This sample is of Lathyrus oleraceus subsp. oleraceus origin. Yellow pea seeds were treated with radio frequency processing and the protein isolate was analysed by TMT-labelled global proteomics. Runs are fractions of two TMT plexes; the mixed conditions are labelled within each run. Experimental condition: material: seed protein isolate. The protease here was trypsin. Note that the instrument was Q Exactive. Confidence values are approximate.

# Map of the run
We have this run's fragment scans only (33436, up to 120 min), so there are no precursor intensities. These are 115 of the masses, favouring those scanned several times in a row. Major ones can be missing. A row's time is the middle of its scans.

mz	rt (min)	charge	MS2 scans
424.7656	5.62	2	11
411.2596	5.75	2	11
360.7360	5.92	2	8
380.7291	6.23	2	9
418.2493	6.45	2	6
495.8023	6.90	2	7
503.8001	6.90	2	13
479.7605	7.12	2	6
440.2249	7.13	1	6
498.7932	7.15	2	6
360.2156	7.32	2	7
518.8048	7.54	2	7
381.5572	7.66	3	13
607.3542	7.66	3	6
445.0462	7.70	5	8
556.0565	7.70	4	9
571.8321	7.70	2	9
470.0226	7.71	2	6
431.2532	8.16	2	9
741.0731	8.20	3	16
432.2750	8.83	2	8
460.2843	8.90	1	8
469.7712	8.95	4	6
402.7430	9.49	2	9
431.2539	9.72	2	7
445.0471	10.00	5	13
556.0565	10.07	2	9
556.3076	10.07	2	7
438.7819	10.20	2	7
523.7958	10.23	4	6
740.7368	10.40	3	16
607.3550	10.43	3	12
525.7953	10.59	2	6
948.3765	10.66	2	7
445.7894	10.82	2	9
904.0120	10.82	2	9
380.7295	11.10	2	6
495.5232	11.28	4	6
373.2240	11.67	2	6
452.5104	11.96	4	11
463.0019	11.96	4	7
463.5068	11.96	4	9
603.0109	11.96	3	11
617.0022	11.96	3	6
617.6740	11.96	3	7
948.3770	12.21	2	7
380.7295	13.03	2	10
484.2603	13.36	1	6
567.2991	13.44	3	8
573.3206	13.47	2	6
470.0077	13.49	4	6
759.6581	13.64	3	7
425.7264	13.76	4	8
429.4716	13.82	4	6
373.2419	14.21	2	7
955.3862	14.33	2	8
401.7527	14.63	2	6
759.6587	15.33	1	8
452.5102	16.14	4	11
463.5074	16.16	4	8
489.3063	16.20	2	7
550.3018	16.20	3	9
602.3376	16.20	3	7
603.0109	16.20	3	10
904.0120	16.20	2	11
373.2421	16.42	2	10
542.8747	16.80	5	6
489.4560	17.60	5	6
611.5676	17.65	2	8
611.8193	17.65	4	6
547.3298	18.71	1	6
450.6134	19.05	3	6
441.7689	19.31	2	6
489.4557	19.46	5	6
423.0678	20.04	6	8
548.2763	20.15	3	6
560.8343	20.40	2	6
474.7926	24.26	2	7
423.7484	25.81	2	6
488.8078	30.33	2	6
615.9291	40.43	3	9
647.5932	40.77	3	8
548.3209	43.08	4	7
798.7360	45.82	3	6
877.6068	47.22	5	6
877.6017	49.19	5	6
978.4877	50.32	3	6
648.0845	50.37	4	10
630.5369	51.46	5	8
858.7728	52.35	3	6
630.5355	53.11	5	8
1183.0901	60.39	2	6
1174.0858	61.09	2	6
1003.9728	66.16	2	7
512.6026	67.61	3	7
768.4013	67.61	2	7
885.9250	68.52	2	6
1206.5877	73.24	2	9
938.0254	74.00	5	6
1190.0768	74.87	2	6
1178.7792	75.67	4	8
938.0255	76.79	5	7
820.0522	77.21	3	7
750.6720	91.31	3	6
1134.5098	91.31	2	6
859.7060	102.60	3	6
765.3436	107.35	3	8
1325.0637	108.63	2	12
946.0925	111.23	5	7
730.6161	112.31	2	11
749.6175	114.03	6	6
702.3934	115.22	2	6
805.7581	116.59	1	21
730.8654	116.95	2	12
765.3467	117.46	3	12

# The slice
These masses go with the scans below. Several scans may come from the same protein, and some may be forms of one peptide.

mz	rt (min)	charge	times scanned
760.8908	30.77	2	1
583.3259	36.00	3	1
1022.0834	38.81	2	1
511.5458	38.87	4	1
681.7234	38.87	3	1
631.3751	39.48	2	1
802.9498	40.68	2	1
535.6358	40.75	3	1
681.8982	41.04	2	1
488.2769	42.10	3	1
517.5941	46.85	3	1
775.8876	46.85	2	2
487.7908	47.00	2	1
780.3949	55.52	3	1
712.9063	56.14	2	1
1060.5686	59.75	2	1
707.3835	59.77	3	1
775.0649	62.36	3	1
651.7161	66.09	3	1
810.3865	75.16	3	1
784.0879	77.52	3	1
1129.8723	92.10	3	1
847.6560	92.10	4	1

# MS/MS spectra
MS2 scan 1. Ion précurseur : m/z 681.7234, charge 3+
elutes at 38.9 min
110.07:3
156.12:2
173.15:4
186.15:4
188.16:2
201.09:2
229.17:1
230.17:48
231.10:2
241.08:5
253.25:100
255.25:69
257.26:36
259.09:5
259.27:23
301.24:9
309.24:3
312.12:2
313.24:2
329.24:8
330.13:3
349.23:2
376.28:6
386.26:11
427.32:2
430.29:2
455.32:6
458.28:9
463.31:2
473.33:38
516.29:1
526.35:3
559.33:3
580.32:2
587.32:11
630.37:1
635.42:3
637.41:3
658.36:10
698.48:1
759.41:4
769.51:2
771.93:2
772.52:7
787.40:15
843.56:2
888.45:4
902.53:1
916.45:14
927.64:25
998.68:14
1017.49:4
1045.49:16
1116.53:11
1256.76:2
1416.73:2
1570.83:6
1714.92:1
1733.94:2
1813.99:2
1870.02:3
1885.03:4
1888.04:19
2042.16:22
Best hit: (+229.16)-VEEAEEEAPK(+229.16)PK(+229.16) (very strong, 99%)
Ion assignments: 230.17 is whole tag, 301.24 is a1, 312.12 is int(EEA-H2O), 329.24 is b1, 330.13 is int(EEA), 376.28 is y1, 430.29 is a2, 455.32 is y2-H2O, 458.28 is b2, 473.33 is y2, 526.35 is int(APK(+229.16)), 559.33 is a3, 587.32 is b3, 630.37 is a4, 658.36 is b4, 759.41 is a5, 787.40 is b5, 888.45 is a6, 916.45 is b6, 927.64 is y4, 998.68 is y5, 1017.49 is a7, 1045.49 is b7, 1116.53 is b8, 1256.76 is y7, 1570.83 is b10, 1714.92 is y11

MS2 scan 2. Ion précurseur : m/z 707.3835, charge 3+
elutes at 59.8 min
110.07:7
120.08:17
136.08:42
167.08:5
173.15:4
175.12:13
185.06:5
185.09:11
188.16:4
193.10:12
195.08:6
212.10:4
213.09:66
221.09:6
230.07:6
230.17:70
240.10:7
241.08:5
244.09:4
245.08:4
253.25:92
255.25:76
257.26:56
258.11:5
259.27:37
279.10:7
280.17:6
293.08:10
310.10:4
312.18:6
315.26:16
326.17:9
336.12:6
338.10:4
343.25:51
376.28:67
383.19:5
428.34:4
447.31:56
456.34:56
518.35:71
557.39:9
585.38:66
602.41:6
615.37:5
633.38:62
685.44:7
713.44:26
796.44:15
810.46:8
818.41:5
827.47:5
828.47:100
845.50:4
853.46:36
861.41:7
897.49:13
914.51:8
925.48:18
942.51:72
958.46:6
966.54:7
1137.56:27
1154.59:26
Best hit: (+229.16)-LLEQDNPDLGYDAAK(+229.16) (very strong, 99%)
Ion assignments: 136.08 is immonium Y, 185.09 is int(PD-CO), 193.10 is int(GY-CO), 212.10 is int(NP), 213.09 is int(PD), 221.09 is int(GY), 230.17 is whole tag, 240.10 is int(EQ-H2O), 244.09 is int(QD), 258.11 is int(EQ), 279.10 is int(YD), 315.26 is a1, 326.17 is int(PDL), 336.12 is int(GYD), 343.25 is b1, 376.28 is y1, 383.19 is int(PDLG), 428.34 is a2, 447.31 is y2, 456.34 is b2, 518.35 is y3, 557.39 is a3, 585.38 is b3, 615.37 is y4-H2O, 633.38 is y4, 685.44 is a4, 713.44 is b4, 796.44 is y5, 810.46 is b5-H2O, 828.47 is b5, 853.46 is y6, 914.51 is a6, 925.48 is b6-NH3, 942.51 is b6, 966.54 is y7, 1137.56 is b8-NH3, 1154.59 is b8

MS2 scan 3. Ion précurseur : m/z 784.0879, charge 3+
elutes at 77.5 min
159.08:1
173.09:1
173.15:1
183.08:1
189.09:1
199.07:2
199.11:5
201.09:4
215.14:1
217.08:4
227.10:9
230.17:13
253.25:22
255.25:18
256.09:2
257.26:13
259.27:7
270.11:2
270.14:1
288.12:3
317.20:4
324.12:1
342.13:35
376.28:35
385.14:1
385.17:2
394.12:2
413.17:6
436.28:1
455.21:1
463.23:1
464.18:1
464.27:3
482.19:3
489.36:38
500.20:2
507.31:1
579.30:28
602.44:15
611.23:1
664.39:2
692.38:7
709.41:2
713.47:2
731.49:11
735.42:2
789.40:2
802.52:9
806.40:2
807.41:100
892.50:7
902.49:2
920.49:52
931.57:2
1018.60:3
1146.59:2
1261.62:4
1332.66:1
Best hit: (+229.16)-SFDIDLPEDASEAEIIK(+229.16) (very strong, 99%)
Ion assignments: 159.08 is int(AS), 173.09 is int(EA-CO), 183.08 is int(EA-H2O), 189.09 is int(SE-CO), 199.07 is int(SE-H2O), 199.11 is int(PE-CO), 201.09 is int(EA), 217.08 is int(SE), 227.10 is int(PE), 230.17 is whole tag, 270.11 is int(ASE-H2O), 288.12 is int(ASE), 317.20 is b1, 324.12 is int(PED-H2O), 342.13 is int(PED), 376.28 is y1, 413.17 is int(PEDA), 436.28 is a2, 455.21 is int(DLPE), 464.27 is b2, 489.36 is y2, 500.20 is int(PEDAS), 579.30 is b3, 602.44 is y3, 664.39 is a4, 692.38 is b4, 713.47 is y4-H2O, 731.49 is y4, 789.40 is b5-H2O, 802.52 is y5, 807.41 is b5, 892.50 is a6, 902.49 is b6-H2O, 920.49 is b6, 931.57 is y6, 1018.60 is y7, 1146.59 is b8, 1261.62 is b9, 1332.66 is b10

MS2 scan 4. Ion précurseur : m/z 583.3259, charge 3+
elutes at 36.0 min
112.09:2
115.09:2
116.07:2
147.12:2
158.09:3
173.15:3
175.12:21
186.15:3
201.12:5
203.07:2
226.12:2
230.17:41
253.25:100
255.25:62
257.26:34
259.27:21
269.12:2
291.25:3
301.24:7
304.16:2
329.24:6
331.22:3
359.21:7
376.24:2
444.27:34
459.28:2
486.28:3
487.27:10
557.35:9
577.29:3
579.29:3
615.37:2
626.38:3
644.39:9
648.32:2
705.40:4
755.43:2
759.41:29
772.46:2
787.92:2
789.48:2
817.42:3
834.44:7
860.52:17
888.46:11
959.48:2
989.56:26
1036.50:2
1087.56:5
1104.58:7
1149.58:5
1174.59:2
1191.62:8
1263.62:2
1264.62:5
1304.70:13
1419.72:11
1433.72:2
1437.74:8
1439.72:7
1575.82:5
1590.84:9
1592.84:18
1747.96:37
Best hit: (+229.16)-VDISDEAQK(+229.16)ER (very strong, 99%)
Ion assignments: 112.09 is immonium R-NH3, 158.09 is y1-NH3, 175.12 is y1, 230.17 is whole tag, 301.24 is a1, 304.16 is y2, 329.24 is b1, 331.22 is y3²⁺, 444.27 is b2, 486.28 is y6-H2O²⁺, 557.35 is b3, 615.37 is int(QK(+229.16)E), 626.38 is b4-H2O, 644.39 is b4, 759.41 is b5, 772.46 is y4-NH3, 789.48 is y4, 860.52 is y5, 888.46 is b6, 959.48 is b7, 989.56 is y6, 1087.56 is b8, 1104.58 is y7, 1174.59 is y8-NH3, 1191.62 is y8, 1304.70 is y9, 1419.72 is y10, 1747.96 is parent

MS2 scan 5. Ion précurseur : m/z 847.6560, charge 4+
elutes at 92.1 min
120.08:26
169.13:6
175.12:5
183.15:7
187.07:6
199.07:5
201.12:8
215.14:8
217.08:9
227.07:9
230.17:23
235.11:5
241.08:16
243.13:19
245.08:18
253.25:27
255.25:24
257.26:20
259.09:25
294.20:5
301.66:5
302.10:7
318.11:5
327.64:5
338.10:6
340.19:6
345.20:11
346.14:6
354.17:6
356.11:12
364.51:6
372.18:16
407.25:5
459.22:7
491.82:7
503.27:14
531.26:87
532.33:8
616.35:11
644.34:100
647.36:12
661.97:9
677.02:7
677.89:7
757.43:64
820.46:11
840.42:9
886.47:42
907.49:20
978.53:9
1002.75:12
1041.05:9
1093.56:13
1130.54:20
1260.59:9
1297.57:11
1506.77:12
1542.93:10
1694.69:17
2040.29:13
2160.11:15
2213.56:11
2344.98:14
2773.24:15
Best hit: (+229.16)-DGEIIEEDEFSLEELMGEDASSK(+229.16)DEL (strong, 90%)
Ion assignments: 120.08 is immonium F, 187.07 is int(GE), 201.12 is int(SL), 217.08 is int(ED-CO), 227.07 is int(ED-H2O), 230.17 is whole tag, 235.11 is int(FS), 241.08 is int(EE-H2O), 243.13 is y2-H2O, 245.08 is int(ED), 259.09 is int(EE), 302.10 is int(GED), 318.11 is int(MGE), 345.20 is b1, 354.17 is int(IEE-H2O), 372.18 is int(IEE), 503.27 is a3, 531.26 is b3, 532.33 is int(SSK(+229.16)), 616.35 is a4, 644.34 is b4, 647.36 is int(SSK(+229.16)D), 757.43 is b5, 820.46 is y5, 886.47 is b6, 907.49 is y6, 978.53 is y7, 1093.56 is y8, 1130.54 is b8

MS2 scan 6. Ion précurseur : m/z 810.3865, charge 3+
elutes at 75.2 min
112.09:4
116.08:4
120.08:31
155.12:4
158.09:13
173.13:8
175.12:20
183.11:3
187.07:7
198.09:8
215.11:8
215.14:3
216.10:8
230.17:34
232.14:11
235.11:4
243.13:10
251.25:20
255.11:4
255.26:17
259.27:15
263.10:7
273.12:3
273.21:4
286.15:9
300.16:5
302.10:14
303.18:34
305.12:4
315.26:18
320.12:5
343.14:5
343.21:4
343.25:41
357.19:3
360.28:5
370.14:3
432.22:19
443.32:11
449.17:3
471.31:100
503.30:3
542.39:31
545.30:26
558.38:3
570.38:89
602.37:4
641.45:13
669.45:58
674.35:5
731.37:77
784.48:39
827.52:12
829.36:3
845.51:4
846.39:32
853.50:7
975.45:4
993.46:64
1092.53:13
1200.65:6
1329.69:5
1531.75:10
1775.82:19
Best hit: unknown

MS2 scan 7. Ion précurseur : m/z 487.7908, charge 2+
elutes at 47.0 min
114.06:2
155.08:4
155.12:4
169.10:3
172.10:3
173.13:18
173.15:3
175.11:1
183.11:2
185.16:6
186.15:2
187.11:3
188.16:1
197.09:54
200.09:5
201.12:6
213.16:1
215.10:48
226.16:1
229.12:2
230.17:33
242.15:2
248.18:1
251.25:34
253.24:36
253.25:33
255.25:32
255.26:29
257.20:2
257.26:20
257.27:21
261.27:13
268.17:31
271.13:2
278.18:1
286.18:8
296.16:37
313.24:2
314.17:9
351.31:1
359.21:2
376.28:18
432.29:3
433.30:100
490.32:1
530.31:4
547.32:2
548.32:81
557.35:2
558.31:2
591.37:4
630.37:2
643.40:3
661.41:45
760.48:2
Best hit: (+42.01)-ATVIDGK(+229.16) (very strong, 99%)
Ion assignments: 114.06 is b1, 173.13 is int(TV-CO), 183.11 is int(TV-H2O), 185.16 is int(VI-CO), 187.11 is a2, 197.09 is b2-H2O, 201.12 is int(TV), 213.16 is int(VI), 215.10 is b2, 229.12 is int(ID), 230.17 is whole tag, 286.18 is a3, 296.16 is b3-H2O, 314.17 is b3, 376.28 is y1, 433.30 is y2, 530.31 is y3-H2O, 548.32 is y3, 643.40 is y4-H2O, 661.41 is y4, 760.48 is y5

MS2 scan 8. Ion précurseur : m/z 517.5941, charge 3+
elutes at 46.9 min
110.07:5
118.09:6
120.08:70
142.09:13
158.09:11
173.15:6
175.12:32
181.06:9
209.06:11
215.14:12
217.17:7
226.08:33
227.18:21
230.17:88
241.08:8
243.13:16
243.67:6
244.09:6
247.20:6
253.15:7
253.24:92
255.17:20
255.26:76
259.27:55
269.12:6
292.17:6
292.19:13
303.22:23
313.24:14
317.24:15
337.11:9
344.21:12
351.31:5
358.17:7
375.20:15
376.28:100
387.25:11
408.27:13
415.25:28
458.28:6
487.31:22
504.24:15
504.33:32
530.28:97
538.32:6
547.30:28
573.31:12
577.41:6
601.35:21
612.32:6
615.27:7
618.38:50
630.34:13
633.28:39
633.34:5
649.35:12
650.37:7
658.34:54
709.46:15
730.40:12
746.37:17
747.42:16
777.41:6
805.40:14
Best hit: (+229.16)-GGADQFIEEAER (very strong, 99%)
Ion assignments: 120.08 is immonium F, 158.09 is y1-NH3, 175.12 is y1, 230.17 is whole tag, 244.09 is int(GAD), 344.21 is b2, 358.17 is y3-NH3, 375.20 is y3, 387.25 is a3, 415.25 is b3, 504.24 is y4, 530.28 is b4, 615.27 is y5-H2O, 630.34 is a5, 633.28 is y5, 658.34 is b5, 746.37 is y6, 777.41 is a6, 805.40 is b6

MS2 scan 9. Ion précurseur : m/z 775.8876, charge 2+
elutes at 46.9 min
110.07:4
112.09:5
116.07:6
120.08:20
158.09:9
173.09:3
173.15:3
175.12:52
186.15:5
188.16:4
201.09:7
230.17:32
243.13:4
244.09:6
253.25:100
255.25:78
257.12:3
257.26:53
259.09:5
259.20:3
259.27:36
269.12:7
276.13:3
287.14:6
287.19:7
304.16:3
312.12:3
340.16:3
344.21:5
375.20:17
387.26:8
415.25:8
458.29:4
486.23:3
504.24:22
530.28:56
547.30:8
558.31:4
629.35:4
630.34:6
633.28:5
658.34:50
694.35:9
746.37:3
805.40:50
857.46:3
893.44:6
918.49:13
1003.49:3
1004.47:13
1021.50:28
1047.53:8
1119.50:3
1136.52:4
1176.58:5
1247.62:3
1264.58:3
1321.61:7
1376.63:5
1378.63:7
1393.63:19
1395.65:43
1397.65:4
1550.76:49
The same neutral mass as scan 8, in a different charge state and at about the same time. Recurring here: scan 8's b4, b5, b6, y1, y3, y4, y5 and y6.
Best hit: (+229.16)-GGADQFIEEAER (very strong, 99%)
Ion assignments: 112.09 is immonium R-NH3, 120.08 is immonium F, 158.09 is y1-NH3, 173.09 is int(EA-CO), 175.12 is y1, 201.09 is int(EA), 230.17 is whole tag, 243.13 is int(IE), 244.09 is int(DQ), 259.09 is int(EE), 259.20 is a1, 276.13 is int(QF), 287.14 is y2-NH3, 287.19 is b1, 304.16 is y2, 344.21 is b2, 375.20 is y3, 387.26 is a3, 415.25 is b3, 486.23 is y4-H2O, 504.24 is y4, 530.28 is b4, 630.34 is a5, 633.28 is y5, 658.34 is b5, 746.37 is y6, 805.40 is b6, 893.44 is y7, 918.49 is b7, 1003.49 is y8-H2O, 1004.47 is y8-NH3, 1021.50 is y8, 1047.53 is b8, 1119.50 is y9-NH3, 1136.52 is y9, 1176.58 is b9, 1247.62 is b10, 1264.58 is y11, 1550.76 is parent

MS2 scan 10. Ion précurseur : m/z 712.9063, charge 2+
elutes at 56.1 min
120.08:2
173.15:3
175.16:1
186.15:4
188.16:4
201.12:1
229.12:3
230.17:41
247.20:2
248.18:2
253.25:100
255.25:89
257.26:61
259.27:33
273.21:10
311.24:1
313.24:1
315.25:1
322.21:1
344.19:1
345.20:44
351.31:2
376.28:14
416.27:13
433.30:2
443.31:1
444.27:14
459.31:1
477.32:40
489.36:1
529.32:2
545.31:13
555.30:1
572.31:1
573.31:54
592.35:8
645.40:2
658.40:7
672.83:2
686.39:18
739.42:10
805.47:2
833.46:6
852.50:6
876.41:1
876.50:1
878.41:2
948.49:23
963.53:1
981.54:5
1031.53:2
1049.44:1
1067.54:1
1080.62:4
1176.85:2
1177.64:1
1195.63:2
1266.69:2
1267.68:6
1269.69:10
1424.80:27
Best hit: (+229.16)-DIDLFESK(+229.16) (strong, 95%)
Ion assignments: 120.08 is immonium F, 230.17 is whole tag, 345.20 is b1, 376.28 is y1, 545.31 is a3, 555.30 is b3-H2O, 573.31 is b3, 592.35 is y3, 658.40 is a4, 686.39 is b4, 739.42 is y4, 805.47 is a5, 833.46 is b5, 852.50 is y5, 1031.53 is b7-H2O, 1080.62 is y7, 1424.80 is parent

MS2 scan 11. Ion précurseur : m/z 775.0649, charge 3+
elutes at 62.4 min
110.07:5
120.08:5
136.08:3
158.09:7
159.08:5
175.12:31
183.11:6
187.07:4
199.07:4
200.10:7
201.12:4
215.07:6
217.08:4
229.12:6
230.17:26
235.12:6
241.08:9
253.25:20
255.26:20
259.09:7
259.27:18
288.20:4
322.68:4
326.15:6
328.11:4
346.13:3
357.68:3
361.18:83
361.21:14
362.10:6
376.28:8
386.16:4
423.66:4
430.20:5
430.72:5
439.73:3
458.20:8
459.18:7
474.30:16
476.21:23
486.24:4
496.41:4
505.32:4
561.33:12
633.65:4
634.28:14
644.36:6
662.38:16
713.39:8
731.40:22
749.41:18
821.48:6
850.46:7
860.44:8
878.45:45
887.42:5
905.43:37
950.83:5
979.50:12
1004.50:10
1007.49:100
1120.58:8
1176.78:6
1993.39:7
Best hit: (+229.16)-MISTSEEIAQVGTISAN(+0.98)GER (strong, 90%)
Ion assignments: 158.09 is y1-NH3, 159.08 is int(GT), 175.12 is y1, 183.11 is int(IS-H2O), 187.07 is int(AN(+0.98)), 199.07 is int(SE-H2O), 200.10 is int(AQ), 201.12 is int(IS), 217.08 is int(SE), 230.17 is whole tag, 241.08 is int(EE-H2O), 259.09 is int(EE), 328.11 is int(SEE-H2O), 346.13 is int(SEE), 361.18 is y3, 361.21 is b1, 458.20 is y4-H2O, 459.18 is y4-NH3, 474.30 is b2, 476.21 is y4, 561.33 is b3, 634.28 is y6, 644.36 is b4-H2O, 662.38 is b4, 731.40 is b5-H2O, 749.41 is b5, 850.46 is a6, 860.44 is b6-H2O, 878.45 is b6, 887.42 is y9-H2O, 905.43 is y9, 979.50 is a7, 1004.50 is y10, 1007.49 is b7, 1120.58 is b8

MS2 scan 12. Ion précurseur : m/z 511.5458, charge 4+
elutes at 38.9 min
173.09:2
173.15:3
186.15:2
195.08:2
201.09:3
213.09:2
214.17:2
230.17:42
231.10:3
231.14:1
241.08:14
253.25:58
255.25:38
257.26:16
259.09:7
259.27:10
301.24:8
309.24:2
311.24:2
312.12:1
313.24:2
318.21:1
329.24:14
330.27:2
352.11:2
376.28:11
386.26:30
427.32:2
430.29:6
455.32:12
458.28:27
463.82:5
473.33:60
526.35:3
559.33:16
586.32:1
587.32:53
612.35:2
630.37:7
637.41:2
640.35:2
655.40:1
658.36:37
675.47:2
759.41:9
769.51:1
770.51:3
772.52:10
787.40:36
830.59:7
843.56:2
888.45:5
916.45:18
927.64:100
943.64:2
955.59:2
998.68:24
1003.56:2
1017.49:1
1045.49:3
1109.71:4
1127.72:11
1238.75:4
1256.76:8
The same neutral mass as scan 1, at another charge and at about the same time. The peaks in common include that scan's b5, b6, b7, y1, y2, y4, y5 and y7.
Best hit: (+229.16)-VEEAEEEAPK(+229.16)PK(+229.16) (very strong, 99%)
Ion assignments: 173.09 is int(EA-CO), 201.09 is int(EA), 230.17 is whole tag, 231.10 is int(EE-CO), 241.08 is int(EE-H2O), 259.09 is int(EE), 301.24 is a1, 329.24 is b1, 376.28 is y1, 430.29 is a2, 455.32 is y2-H2O, 458.28 is b2, 473.33 is y2, 526.35 is int(APK(+229.16)), 559.33 is a3, 587.32 is b3, 630.37 is a4, 640.35 is b4-H2O, 655.40 is int(EAPK(+229.16)), 658.36 is b4, 759.41 is a5, 787.40 is b5, 830.59 is y3, 888.45 is a6, 916.45 is b6, 927.64 is y4, 998.68 is y5, 1017.49 is a7, 1045.49 is b7, 1109.71 is y6-H2O, 1127.72 is y6, 1238.75 is y7-H2O, 1256.76 is y7

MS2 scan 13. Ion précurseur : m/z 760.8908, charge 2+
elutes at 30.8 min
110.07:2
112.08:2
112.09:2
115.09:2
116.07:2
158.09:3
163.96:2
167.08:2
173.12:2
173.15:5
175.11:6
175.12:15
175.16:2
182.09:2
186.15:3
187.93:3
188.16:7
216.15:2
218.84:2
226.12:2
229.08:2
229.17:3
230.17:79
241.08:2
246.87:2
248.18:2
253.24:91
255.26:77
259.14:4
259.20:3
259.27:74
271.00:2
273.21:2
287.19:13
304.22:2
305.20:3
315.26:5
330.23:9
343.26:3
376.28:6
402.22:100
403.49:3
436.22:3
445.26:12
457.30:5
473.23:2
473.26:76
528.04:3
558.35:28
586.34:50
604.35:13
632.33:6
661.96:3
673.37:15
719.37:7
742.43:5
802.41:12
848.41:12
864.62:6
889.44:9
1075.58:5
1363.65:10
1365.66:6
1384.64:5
Best hit: (+229.16)-LNTDESPSTATR (strong, 90%)
Ion assignments: 112.09 is immonium R-NH3, 158.09 is y1-NH3, 175.12 is y1, 230.17 is whole tag, 259.14 is y2-NH3, 315.26 is a1, 343.26 is b1, 457.30 is b2, 558.35 is b3, 632.33 is y6, 673.37 is b4, 719.37 is y7, 802.41 is b5, 848.41 is y8, 889.44 is b6

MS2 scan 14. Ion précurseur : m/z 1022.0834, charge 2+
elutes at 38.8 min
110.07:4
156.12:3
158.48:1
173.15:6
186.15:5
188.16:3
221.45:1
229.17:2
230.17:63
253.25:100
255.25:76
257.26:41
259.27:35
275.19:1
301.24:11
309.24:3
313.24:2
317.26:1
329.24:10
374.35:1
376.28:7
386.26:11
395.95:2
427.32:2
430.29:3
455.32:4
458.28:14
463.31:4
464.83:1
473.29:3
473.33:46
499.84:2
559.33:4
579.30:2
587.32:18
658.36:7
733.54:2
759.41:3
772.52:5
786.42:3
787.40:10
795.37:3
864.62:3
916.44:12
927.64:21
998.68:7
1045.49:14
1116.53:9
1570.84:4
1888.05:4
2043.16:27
The same neutral mass as scan 12, in a different charge state and at about the same time. The peaks in common include that scan's b4, b5, b6, b7, y1, y2, y4 and y5.
Best hit: (+229.16)-VEEAEEEAPK(+229.16)PK(+229.16) (very strong, 99%)
Ion assignments: 230.17 is whole tag, 301.24 is a1, 329.24 is b1, 376.28 is y1, 430.29 is a2, 455.32 is y2-H2O, 458.28 is b2, 473.33 is y2, 559.33 is a3, 587.32 is b3, 658.36 is b4, 759.41 is a5, 787.40 is b5, 916.44 is b6, 927.64 is y4, 998.68 is y5, 1045.49 is b7, 1116.53 is b8, 1570.84 is b10, 2043.16 is parent

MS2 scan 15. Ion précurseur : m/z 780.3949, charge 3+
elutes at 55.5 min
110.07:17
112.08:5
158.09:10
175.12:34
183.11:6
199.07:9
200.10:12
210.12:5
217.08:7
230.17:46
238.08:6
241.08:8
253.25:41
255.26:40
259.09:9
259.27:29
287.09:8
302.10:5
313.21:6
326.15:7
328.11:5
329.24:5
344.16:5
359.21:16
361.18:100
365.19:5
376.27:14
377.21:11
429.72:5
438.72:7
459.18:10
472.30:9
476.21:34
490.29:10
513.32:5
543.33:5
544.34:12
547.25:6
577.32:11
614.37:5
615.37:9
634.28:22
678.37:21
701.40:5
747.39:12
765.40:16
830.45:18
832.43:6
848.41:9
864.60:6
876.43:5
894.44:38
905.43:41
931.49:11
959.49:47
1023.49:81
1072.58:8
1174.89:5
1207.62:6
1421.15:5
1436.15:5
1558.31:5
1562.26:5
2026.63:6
Against scan 11, this peptide measures about 15.99 Da heavier. Shared peaks include scan 11's y1, y3, y4, y6 and y9. Moved by the same mass: that scan's b1 to 377.21, b2 to 490.29, b3 to 577.32, b4 to 678.37, b5 to 765.40.
Best hit: (+229.16)-M(+15.99)ISTSEEIAQVGTISAN(+0.98)GER (very strong, 99%)
Ion assignments: 158.09 is y1-NH3, 175.12 is y1, 199.07 is int(SE-H2O), 200.10 is int(AQ), 217.08 is int(SE), 230.17 is whole tag, 241.08 is int(EE-H2O), 259.09 is int(EE), 302.10 is int(N(+0.98)GE), 344.16 is y3-NH3, 361.18 is y3, 377.21 is b1, 459.18 is y4-NH3, 476.21 is y4, 490.29 is b2, 513.32 is b3-CH4SO, 547.25 is y5, 577.32 is b3, 614.37 is b4-CH4SO, 634.28 is y6, 678.37 is b4, 701.40 is b5-CH4SO, 747.39 is b5-H2O, 765.40 is b5, 830.45 is b6-CH4SO, 848.41 is y8, 876.43 is b6-H2O, 894.44 is b6, 905.43 is y9, 959.49 is b7-CH4SO, 1023.49 is b7, 1072.58 is b8-CH4SO, 1207.62 is b9

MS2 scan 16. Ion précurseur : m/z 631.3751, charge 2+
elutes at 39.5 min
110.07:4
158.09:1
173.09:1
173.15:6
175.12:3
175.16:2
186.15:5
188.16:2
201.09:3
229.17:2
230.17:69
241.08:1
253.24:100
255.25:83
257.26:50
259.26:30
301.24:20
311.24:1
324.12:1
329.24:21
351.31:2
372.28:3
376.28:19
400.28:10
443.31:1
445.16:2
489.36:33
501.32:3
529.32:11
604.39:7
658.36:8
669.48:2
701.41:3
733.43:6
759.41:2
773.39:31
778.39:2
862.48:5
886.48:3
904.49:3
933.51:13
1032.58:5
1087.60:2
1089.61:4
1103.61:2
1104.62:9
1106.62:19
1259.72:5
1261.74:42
Best hit: (+229.16)-VAEEDLK(+229.16) (very strong, 99%)
Ion assignments: 230.17 is whole tag, 301.24 is a1, 329.24 is b1, 372.28 is a2, 376.28 is y1, 400.28 is b2, 445.16 is int(AEED), 489.36 is y2, 501.32 is a3, 529.32 is b3, 604.39 is y3, 658.36 is b4, 733.43 is y4, 773.39 is b5, 862.48 is y5, 886.48 is b6, 933.51 is y6, 1261.74 is parent

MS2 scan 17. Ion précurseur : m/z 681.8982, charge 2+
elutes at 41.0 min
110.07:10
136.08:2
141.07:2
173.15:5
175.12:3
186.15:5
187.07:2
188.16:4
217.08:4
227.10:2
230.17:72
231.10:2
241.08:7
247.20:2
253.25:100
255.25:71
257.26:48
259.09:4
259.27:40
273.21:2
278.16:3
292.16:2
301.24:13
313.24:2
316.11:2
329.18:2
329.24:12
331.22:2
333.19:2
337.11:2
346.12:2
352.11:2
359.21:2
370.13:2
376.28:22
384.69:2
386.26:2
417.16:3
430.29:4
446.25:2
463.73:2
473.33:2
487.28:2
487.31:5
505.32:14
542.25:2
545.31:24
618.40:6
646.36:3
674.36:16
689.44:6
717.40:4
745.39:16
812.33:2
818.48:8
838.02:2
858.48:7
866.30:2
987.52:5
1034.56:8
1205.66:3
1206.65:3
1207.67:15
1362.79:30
Best hit: (+229.16)-VTDEAIEK(+229.16) (very strong, 99%)
Ion assignments: 230.17 is whole tag, 301.24 is a1, 316.11 is int(DEA), 329.24 is b1, 346.12 is int(TDE), 376.28 is y1, 417.16 is int(TDEA), 430.29 is b2, 487.31 is y2-H2O, 505.32 is y2, 545.31 is b3, 618.40 is y3, 646.36 is a4, 674.36 is b4, 689.44 is y4, 717.40 is a5, 745.39 is b5, 818.48 is y5, 858.48 is b6, 987.52 is b7, 1034.56 is y7, 1362.79 is parent

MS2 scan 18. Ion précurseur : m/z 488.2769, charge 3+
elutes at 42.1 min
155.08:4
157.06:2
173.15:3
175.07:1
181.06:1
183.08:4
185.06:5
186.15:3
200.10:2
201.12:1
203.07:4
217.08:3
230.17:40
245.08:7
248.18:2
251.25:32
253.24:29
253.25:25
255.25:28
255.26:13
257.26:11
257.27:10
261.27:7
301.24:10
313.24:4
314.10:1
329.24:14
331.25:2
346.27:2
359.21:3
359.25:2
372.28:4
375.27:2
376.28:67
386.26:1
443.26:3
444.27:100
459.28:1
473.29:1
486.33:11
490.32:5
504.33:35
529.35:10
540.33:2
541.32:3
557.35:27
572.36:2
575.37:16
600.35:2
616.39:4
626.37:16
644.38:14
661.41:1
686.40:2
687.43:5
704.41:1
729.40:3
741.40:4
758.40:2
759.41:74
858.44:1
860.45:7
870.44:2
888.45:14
Relative to scan 4, this peptide measures about 285.15 Da lighter. Recurring here: that scan's b1, b2, b3, b4, b5 and b6. Moved by the same mass: scan 4's y4 to 504.33 (y2 here), y5 to 575.37 (y3 here), y6 to 704.41 (y4 here).
Best hit: (+229.16)-VDISDEAQK(+229.16) (very strong, 99%)
Ion assignments: 175.07 is int(SD-CO), 185.06 is int(SD-H2O), 200.10 is int(AQ), 201.12 is int(IS), 203.07 is int(SD), 217.08 is int(DE-CO), 230.17 is whole tag, 245.08 is int(DE), 301.24 is a1, 329.24 is b1, 359.25 is y1-NH3, 376.28 is y1, 444.27 is b2, 486.33 is y2-H2O, 504.33 is y2, 529.35 is a3, 557.35 is b3, 575.37 is y3, 616.39 is a4, 626.37 is b4-H2O, 644.38 is b4, 686.40 is y4-H2O, 704.41 is y4, 741.40 is b5-H2O, 759.41 is b5, 860.45 is a6, 870.44 is b6-H2O, 888.45 is b6

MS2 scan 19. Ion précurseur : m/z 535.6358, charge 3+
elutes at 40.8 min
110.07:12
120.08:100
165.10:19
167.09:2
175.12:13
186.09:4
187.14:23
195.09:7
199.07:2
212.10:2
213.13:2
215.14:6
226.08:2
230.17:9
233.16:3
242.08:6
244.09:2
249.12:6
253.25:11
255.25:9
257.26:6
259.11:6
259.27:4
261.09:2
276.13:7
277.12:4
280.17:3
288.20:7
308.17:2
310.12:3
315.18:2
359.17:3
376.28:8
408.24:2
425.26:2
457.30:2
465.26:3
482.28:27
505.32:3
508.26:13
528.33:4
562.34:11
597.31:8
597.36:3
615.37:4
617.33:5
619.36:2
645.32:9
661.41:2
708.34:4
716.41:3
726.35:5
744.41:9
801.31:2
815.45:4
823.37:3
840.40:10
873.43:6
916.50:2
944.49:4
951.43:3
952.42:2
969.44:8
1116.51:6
Best hit: (+229.16)-IGGASEAEVGEK(+229.16) (strong, 90%)
Ion assignments: 230.17 is whole tag, 376.28 is y1, 457.30 is b3, 505.32 is y2, 528.33 is b4, 562.34 is y3, 597.36 is b5-H2O, 615.37 is b5, 661.41 is y4, 716.41 is a6, 744.41 is b6, 815.45 is b7, 916.50 is a8, 944.49 is b8

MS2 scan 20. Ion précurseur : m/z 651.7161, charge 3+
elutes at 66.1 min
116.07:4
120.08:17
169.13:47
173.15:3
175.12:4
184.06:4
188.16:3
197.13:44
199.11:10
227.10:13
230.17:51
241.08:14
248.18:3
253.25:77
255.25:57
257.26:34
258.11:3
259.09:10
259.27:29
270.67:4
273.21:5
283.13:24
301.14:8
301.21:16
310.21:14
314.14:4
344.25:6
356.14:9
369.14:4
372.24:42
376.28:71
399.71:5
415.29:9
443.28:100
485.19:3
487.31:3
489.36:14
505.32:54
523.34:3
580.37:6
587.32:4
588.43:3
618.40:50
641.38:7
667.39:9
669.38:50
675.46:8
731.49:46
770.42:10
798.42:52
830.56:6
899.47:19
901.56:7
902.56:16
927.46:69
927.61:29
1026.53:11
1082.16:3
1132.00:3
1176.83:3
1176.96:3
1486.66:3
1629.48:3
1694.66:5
Best hit: (+229.16)-AAAPEEEVPVLLEK(+229.16) (very strong, 99%)
Ion assignments: 169.13 is int(VP-CO), 197.13 is int(VP), 199.11 is int(PE-CO), 227.10 is int(PE), 230.17 is whole tag, 241.08 is int(EE-H2O), 259.09 is int(EE), 273.21 is a1, 301.21 is b1, 310.21 is int(PVL), 344.25 is a2, 356.14 is int(PEE), 372.24 is b2, 376.28 is y1, 415.29 is a3, 443.28 is b3, 485.19 is int(PEEE), 487.31 is y2-H2O, 505.32 is y2, 618.40 is y3, 641.38 is a5, 669.38 is b5, 731.49 is y4, 770.42 is a6, 798.42 is b6, 830.56 is y5, 899.47 is a7, 927.46 is b7, 927.61 is y6, 1026.53 is b8

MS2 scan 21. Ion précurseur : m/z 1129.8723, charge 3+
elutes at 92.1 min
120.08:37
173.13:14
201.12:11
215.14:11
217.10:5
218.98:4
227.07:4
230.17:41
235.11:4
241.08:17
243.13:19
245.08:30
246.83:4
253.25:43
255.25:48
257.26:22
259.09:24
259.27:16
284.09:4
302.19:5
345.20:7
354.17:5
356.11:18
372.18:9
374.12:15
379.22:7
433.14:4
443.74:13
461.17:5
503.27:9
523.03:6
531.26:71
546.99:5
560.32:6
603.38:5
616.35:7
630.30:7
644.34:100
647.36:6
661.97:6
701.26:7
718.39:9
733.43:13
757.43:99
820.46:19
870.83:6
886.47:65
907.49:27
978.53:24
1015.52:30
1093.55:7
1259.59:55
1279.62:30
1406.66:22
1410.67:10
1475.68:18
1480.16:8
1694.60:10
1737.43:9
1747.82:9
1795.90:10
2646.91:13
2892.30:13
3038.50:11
Same neutral mass as scan 5, in a different charge state and at about the same time. Shared peaks include that scan's b3, b4, b5, b6, y5, y6, y7 and y8.
Best hit: (+229.16)-DGEIIEEDEFSLEELMGEDASSK(+229.16)DEL (very strong, 99%)
Ion assignments: 120.08 is immonium F, 173.13 is int(SL-CO), 201.12 is int(SL), 217.10 is int(FS-H2O), 227.07 is int(ED-H2O), 230.17 is whole tag, 235.11 is int(FS), 241.08 is int(EE-H2O), 243.13 is y2-H2O, 245.08 is int(ED), 259.09 is int(EE), 345.20 is b1, 354.17 is int(IEE-H2O), 356.11 is int(EED-H2O), 372.18 is int(IEE), 374.12 is int(EED), 433.14 is int(MGED), 503.27 is a3, 531.26 is b3, 560.32 is int(SK(+229.16)D), 616.35 is a4, 644.34 is b4, 647.36 is int(SSK(+229.16)D), 733.43 is y4, 757.43 is b5, 820.46 is y5, 886.47 is b6, 907.49 is y6, 978.53 is y7, 1015.52 is b7, 1093.55 is y8, 1259.59 is b9, 1279.62 is y10, 1406.66 is b10, 1410.67 is y11, 1475.68 is b11-H2O

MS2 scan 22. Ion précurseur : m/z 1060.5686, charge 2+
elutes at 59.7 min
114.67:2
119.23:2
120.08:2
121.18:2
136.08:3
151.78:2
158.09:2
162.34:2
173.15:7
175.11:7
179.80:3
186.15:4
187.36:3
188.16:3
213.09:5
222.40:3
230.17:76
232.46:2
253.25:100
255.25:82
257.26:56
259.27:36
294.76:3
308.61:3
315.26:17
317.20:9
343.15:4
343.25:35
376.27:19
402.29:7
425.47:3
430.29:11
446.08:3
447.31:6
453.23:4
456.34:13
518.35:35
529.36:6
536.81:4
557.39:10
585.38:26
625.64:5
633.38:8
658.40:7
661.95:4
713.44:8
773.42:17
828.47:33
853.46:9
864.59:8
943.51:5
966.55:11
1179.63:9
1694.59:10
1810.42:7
The same neutral mass as scan 2, at another charge and at about the same time. The peaks in common include scan 2's b4, b5, y1, y2, y3, y4, y6 and y7.
Best hit: (+229.16)-LLEQDNPDLGYDAAK(+229.16) (very strong, 99%)
Ion assignments: 136.08 is immonium Y, 230.17 is whole tag, 315.26 is a1, 343.25 is b1, 376.27 is y1, 430.29 is y2-NH3, 447.31 is y2, 456.34 is b2, 518.35 is y3, 557.39 is a3, 585.38 is b3, 633.38 is y4, 713.44 is b4, 828.47 is b5, 853.46 is y6, 966.55 is y7

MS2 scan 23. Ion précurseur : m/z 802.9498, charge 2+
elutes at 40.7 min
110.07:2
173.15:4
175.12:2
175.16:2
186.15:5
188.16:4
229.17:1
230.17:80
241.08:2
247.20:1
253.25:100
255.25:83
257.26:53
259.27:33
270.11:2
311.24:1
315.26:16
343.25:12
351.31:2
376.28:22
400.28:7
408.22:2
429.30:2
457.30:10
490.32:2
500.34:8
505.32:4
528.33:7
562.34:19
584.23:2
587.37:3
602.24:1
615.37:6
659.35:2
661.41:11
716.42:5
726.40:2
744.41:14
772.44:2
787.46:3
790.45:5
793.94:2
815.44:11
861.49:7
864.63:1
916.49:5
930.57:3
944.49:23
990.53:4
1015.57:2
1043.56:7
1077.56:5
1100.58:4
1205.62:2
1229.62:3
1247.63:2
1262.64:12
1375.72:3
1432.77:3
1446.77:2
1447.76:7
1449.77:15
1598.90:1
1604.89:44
Same neutral mass as scan 19, at another charge and at about the same time. Recurring here: that scan's b5, b6, b7, b8, y1, y2, y3 and y4.
Best hit: (+229.16)-IGGASEAEVGEK(+229.16) (very strong, 99%)
Ion assignments: 230.17 is whole tag, 315.26 is a1, 343.25 is b1, 376.28 is y1, 400.28 is b2, 429.30 is a3, 457.30 is b3, 500.34 is a4, 505.32 is y2, 528.33 is b4, 562.34 is y3, 587.37 is a5, 615.37 is b5, 661.41 is y4, 716.42 is a6, 726.40 is b6-H2O, 744.41 is b6, 772.44 is y5-H2O, 787.46 is a7, 790.45 is y5, 793.94 is parent-H2O²⁺, 815.44 is b7, 861.49 is y6, 916.49 is a8, 944.49 is b8, 990.53 is y7, 1015.57 is a9, 1043.56 is b9, 1077.56 is y8, 1100.58 is b10, 1205.62 is y10, 1229.62 is b11, 1262.64 is y11, 1604.89 is parent

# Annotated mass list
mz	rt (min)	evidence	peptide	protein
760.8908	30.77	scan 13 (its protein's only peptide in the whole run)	(+229.16)-LNTDESPSTATR	Thioredoxin domain-containing protein (A0A9D4X1I9) (rests on one peptide)
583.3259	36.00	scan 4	(+229.16)-VDISDEAQK(+229.16)ER	Elongation factor 1-gamma (A0A9D5BRZ7)
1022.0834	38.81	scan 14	(+229.16)-VEEAEEEAPK(+229.16)PK(+229.16)	Elongation factor 1-gamma (A0A9D5BRZ7)
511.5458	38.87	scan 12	(+229.16)-VEEAEEEAPK(+229.16)PK(+229.16)	Elongation factor 1-gamma (A0A9D5BRZ7)
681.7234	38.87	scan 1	(+229.16)-VEEAEEEAPK(+229.16)PK(+229.16)	Elongation factor 1-gamma (A0A9D5BRZ7)
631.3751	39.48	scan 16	(+229.16)-VAEEDLK(+229.16)	T-complex protein 1 subunit eta (A0A9D4YAC2)
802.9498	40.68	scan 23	(+229.16)-IGGASEAEVGEK(+229.16)	Chaperonin CPN60-2, mitochondrial (A0A9D5ABC0)
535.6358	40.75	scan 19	(+229.16)-IGGASEAEVGEK(+229.16)	Chaperonin CPN60-2, mitochondrial (A0A9D5ABC0)
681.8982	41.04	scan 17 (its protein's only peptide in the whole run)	(+229.16)-VTDEAIEK(+229.16)	Cytochrome P450 (A0A9D4XK08) (rests on one peptide)
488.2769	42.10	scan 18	(+229.16)-VDISDEAQK(+229.16)	Elongation factor 1-gamma (A0A9D5BRZ7)
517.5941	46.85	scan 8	(+229.16)-GGADQFIEEAER	T-complex protein 1 subunit eta (A0A9D4YAC2)
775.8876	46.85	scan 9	(+229.16)-GGADQFIEEAER	T-complex protein 1 subunit eta (A0A9D4YAC2)
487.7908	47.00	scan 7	(+42.01)-ATVIDGK(+229.16)	5,10-methylenetetrahydrofolate dehydrogenase-5,10-methenyltetrahydrofolate cyclohydrolase (Q9ZTV0)
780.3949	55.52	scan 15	(+229.16)-M(+15.99)ISTSEEIAQVGTISAN(+0.98)GER	Chaperonin CPN60-2, mitochondrial (A0A9D5ABC0)
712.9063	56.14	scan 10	(+229.16)-DIDLFESK(+229.16)	C2H2-type domain-containing protein (A0A9D4YMH2)
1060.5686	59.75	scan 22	(+229.16)-LLEQDNPDLGYDAAK(+229.16)	Chaperonin CPN60-2, mitochondrial (A0A9D5ABC0)
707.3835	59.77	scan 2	(+229.16)-LLEQDNPDLGYDAAK(+229.16)	Chaperonin CPN60-2, mitochondrial (A0A9D5ABC0)
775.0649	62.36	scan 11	(+229.16)-MISTSEEIAQVGTISAN(+0.98)GER	Chaperonin CPN60-2, mitochondrial (A0A9D5ABC0)
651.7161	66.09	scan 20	(+229.16)-AAAPEEEVPVLLEK(+229.16)	C2H2-type domain-containing protein (A0A9D4YMH2)
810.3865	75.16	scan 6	unknown	-
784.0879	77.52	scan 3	(+229.16)-SFDIDLPEDASEAEIIK(+229.16)	5,10-methylenetetrahydrofolate dehydrogenase-5,10-methenyltetrahydrofolate cyclohydrolase (Q9ZTV0)
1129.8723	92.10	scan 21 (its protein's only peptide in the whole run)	(+229.16)-DGEIIEEDEFSLEELMGEDASSK(+229.16)DEL	protein disulfide-isomerase (A0A9D4Y8K6) (rests on one peptide)
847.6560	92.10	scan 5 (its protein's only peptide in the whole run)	(+229.16)-DGEIIEEDEFSLEELMGEDASSK(+229.16)DEL	protein disulfide-isomerase (A0A9D4Y8K6) (rests on one peptide)

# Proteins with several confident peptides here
- Scans 1, 4, 12, 14 and 18: 3 peptides of Elongation factor 1-gamma (KIW84_015908, A0A9D5BRZ7). These scans cover residues 244-255 and 383-393 of its 416 residues.
- Scans 2, 11, 15, 19, 22 and 23: 3 peptides of Chaperonin CPN60-2, mitochondrial (KIW84_064624, A0A9D5ABC0). These scans cover residues 168-187, 412-423 and 500-514 of its 579 residues.
- Scans 3 and 7: 2 peptides of 5,10-methylenetetrahydrofolate dehydrogenase-5,10-methenyltetrahydrofolate cyclohydrolase (Q9ZTV0). These scans cover residues 2-8 and 64-80 of its 294 residues.
- Scans 8, 9 and 16: 2 peptides of T-complex protein 1 subunit eta (KIW84_020727, A0A9D4YAC2). These scans cover residues 317-323 and 379-390 of its 561 residues.
- Scans 10 and 20: 2 peptides of C2H2-type domain-containing protein (KIW84_011028, A0A9D4YMH2). These scans cover residues 205-218 and 371-378 of its 386 residues.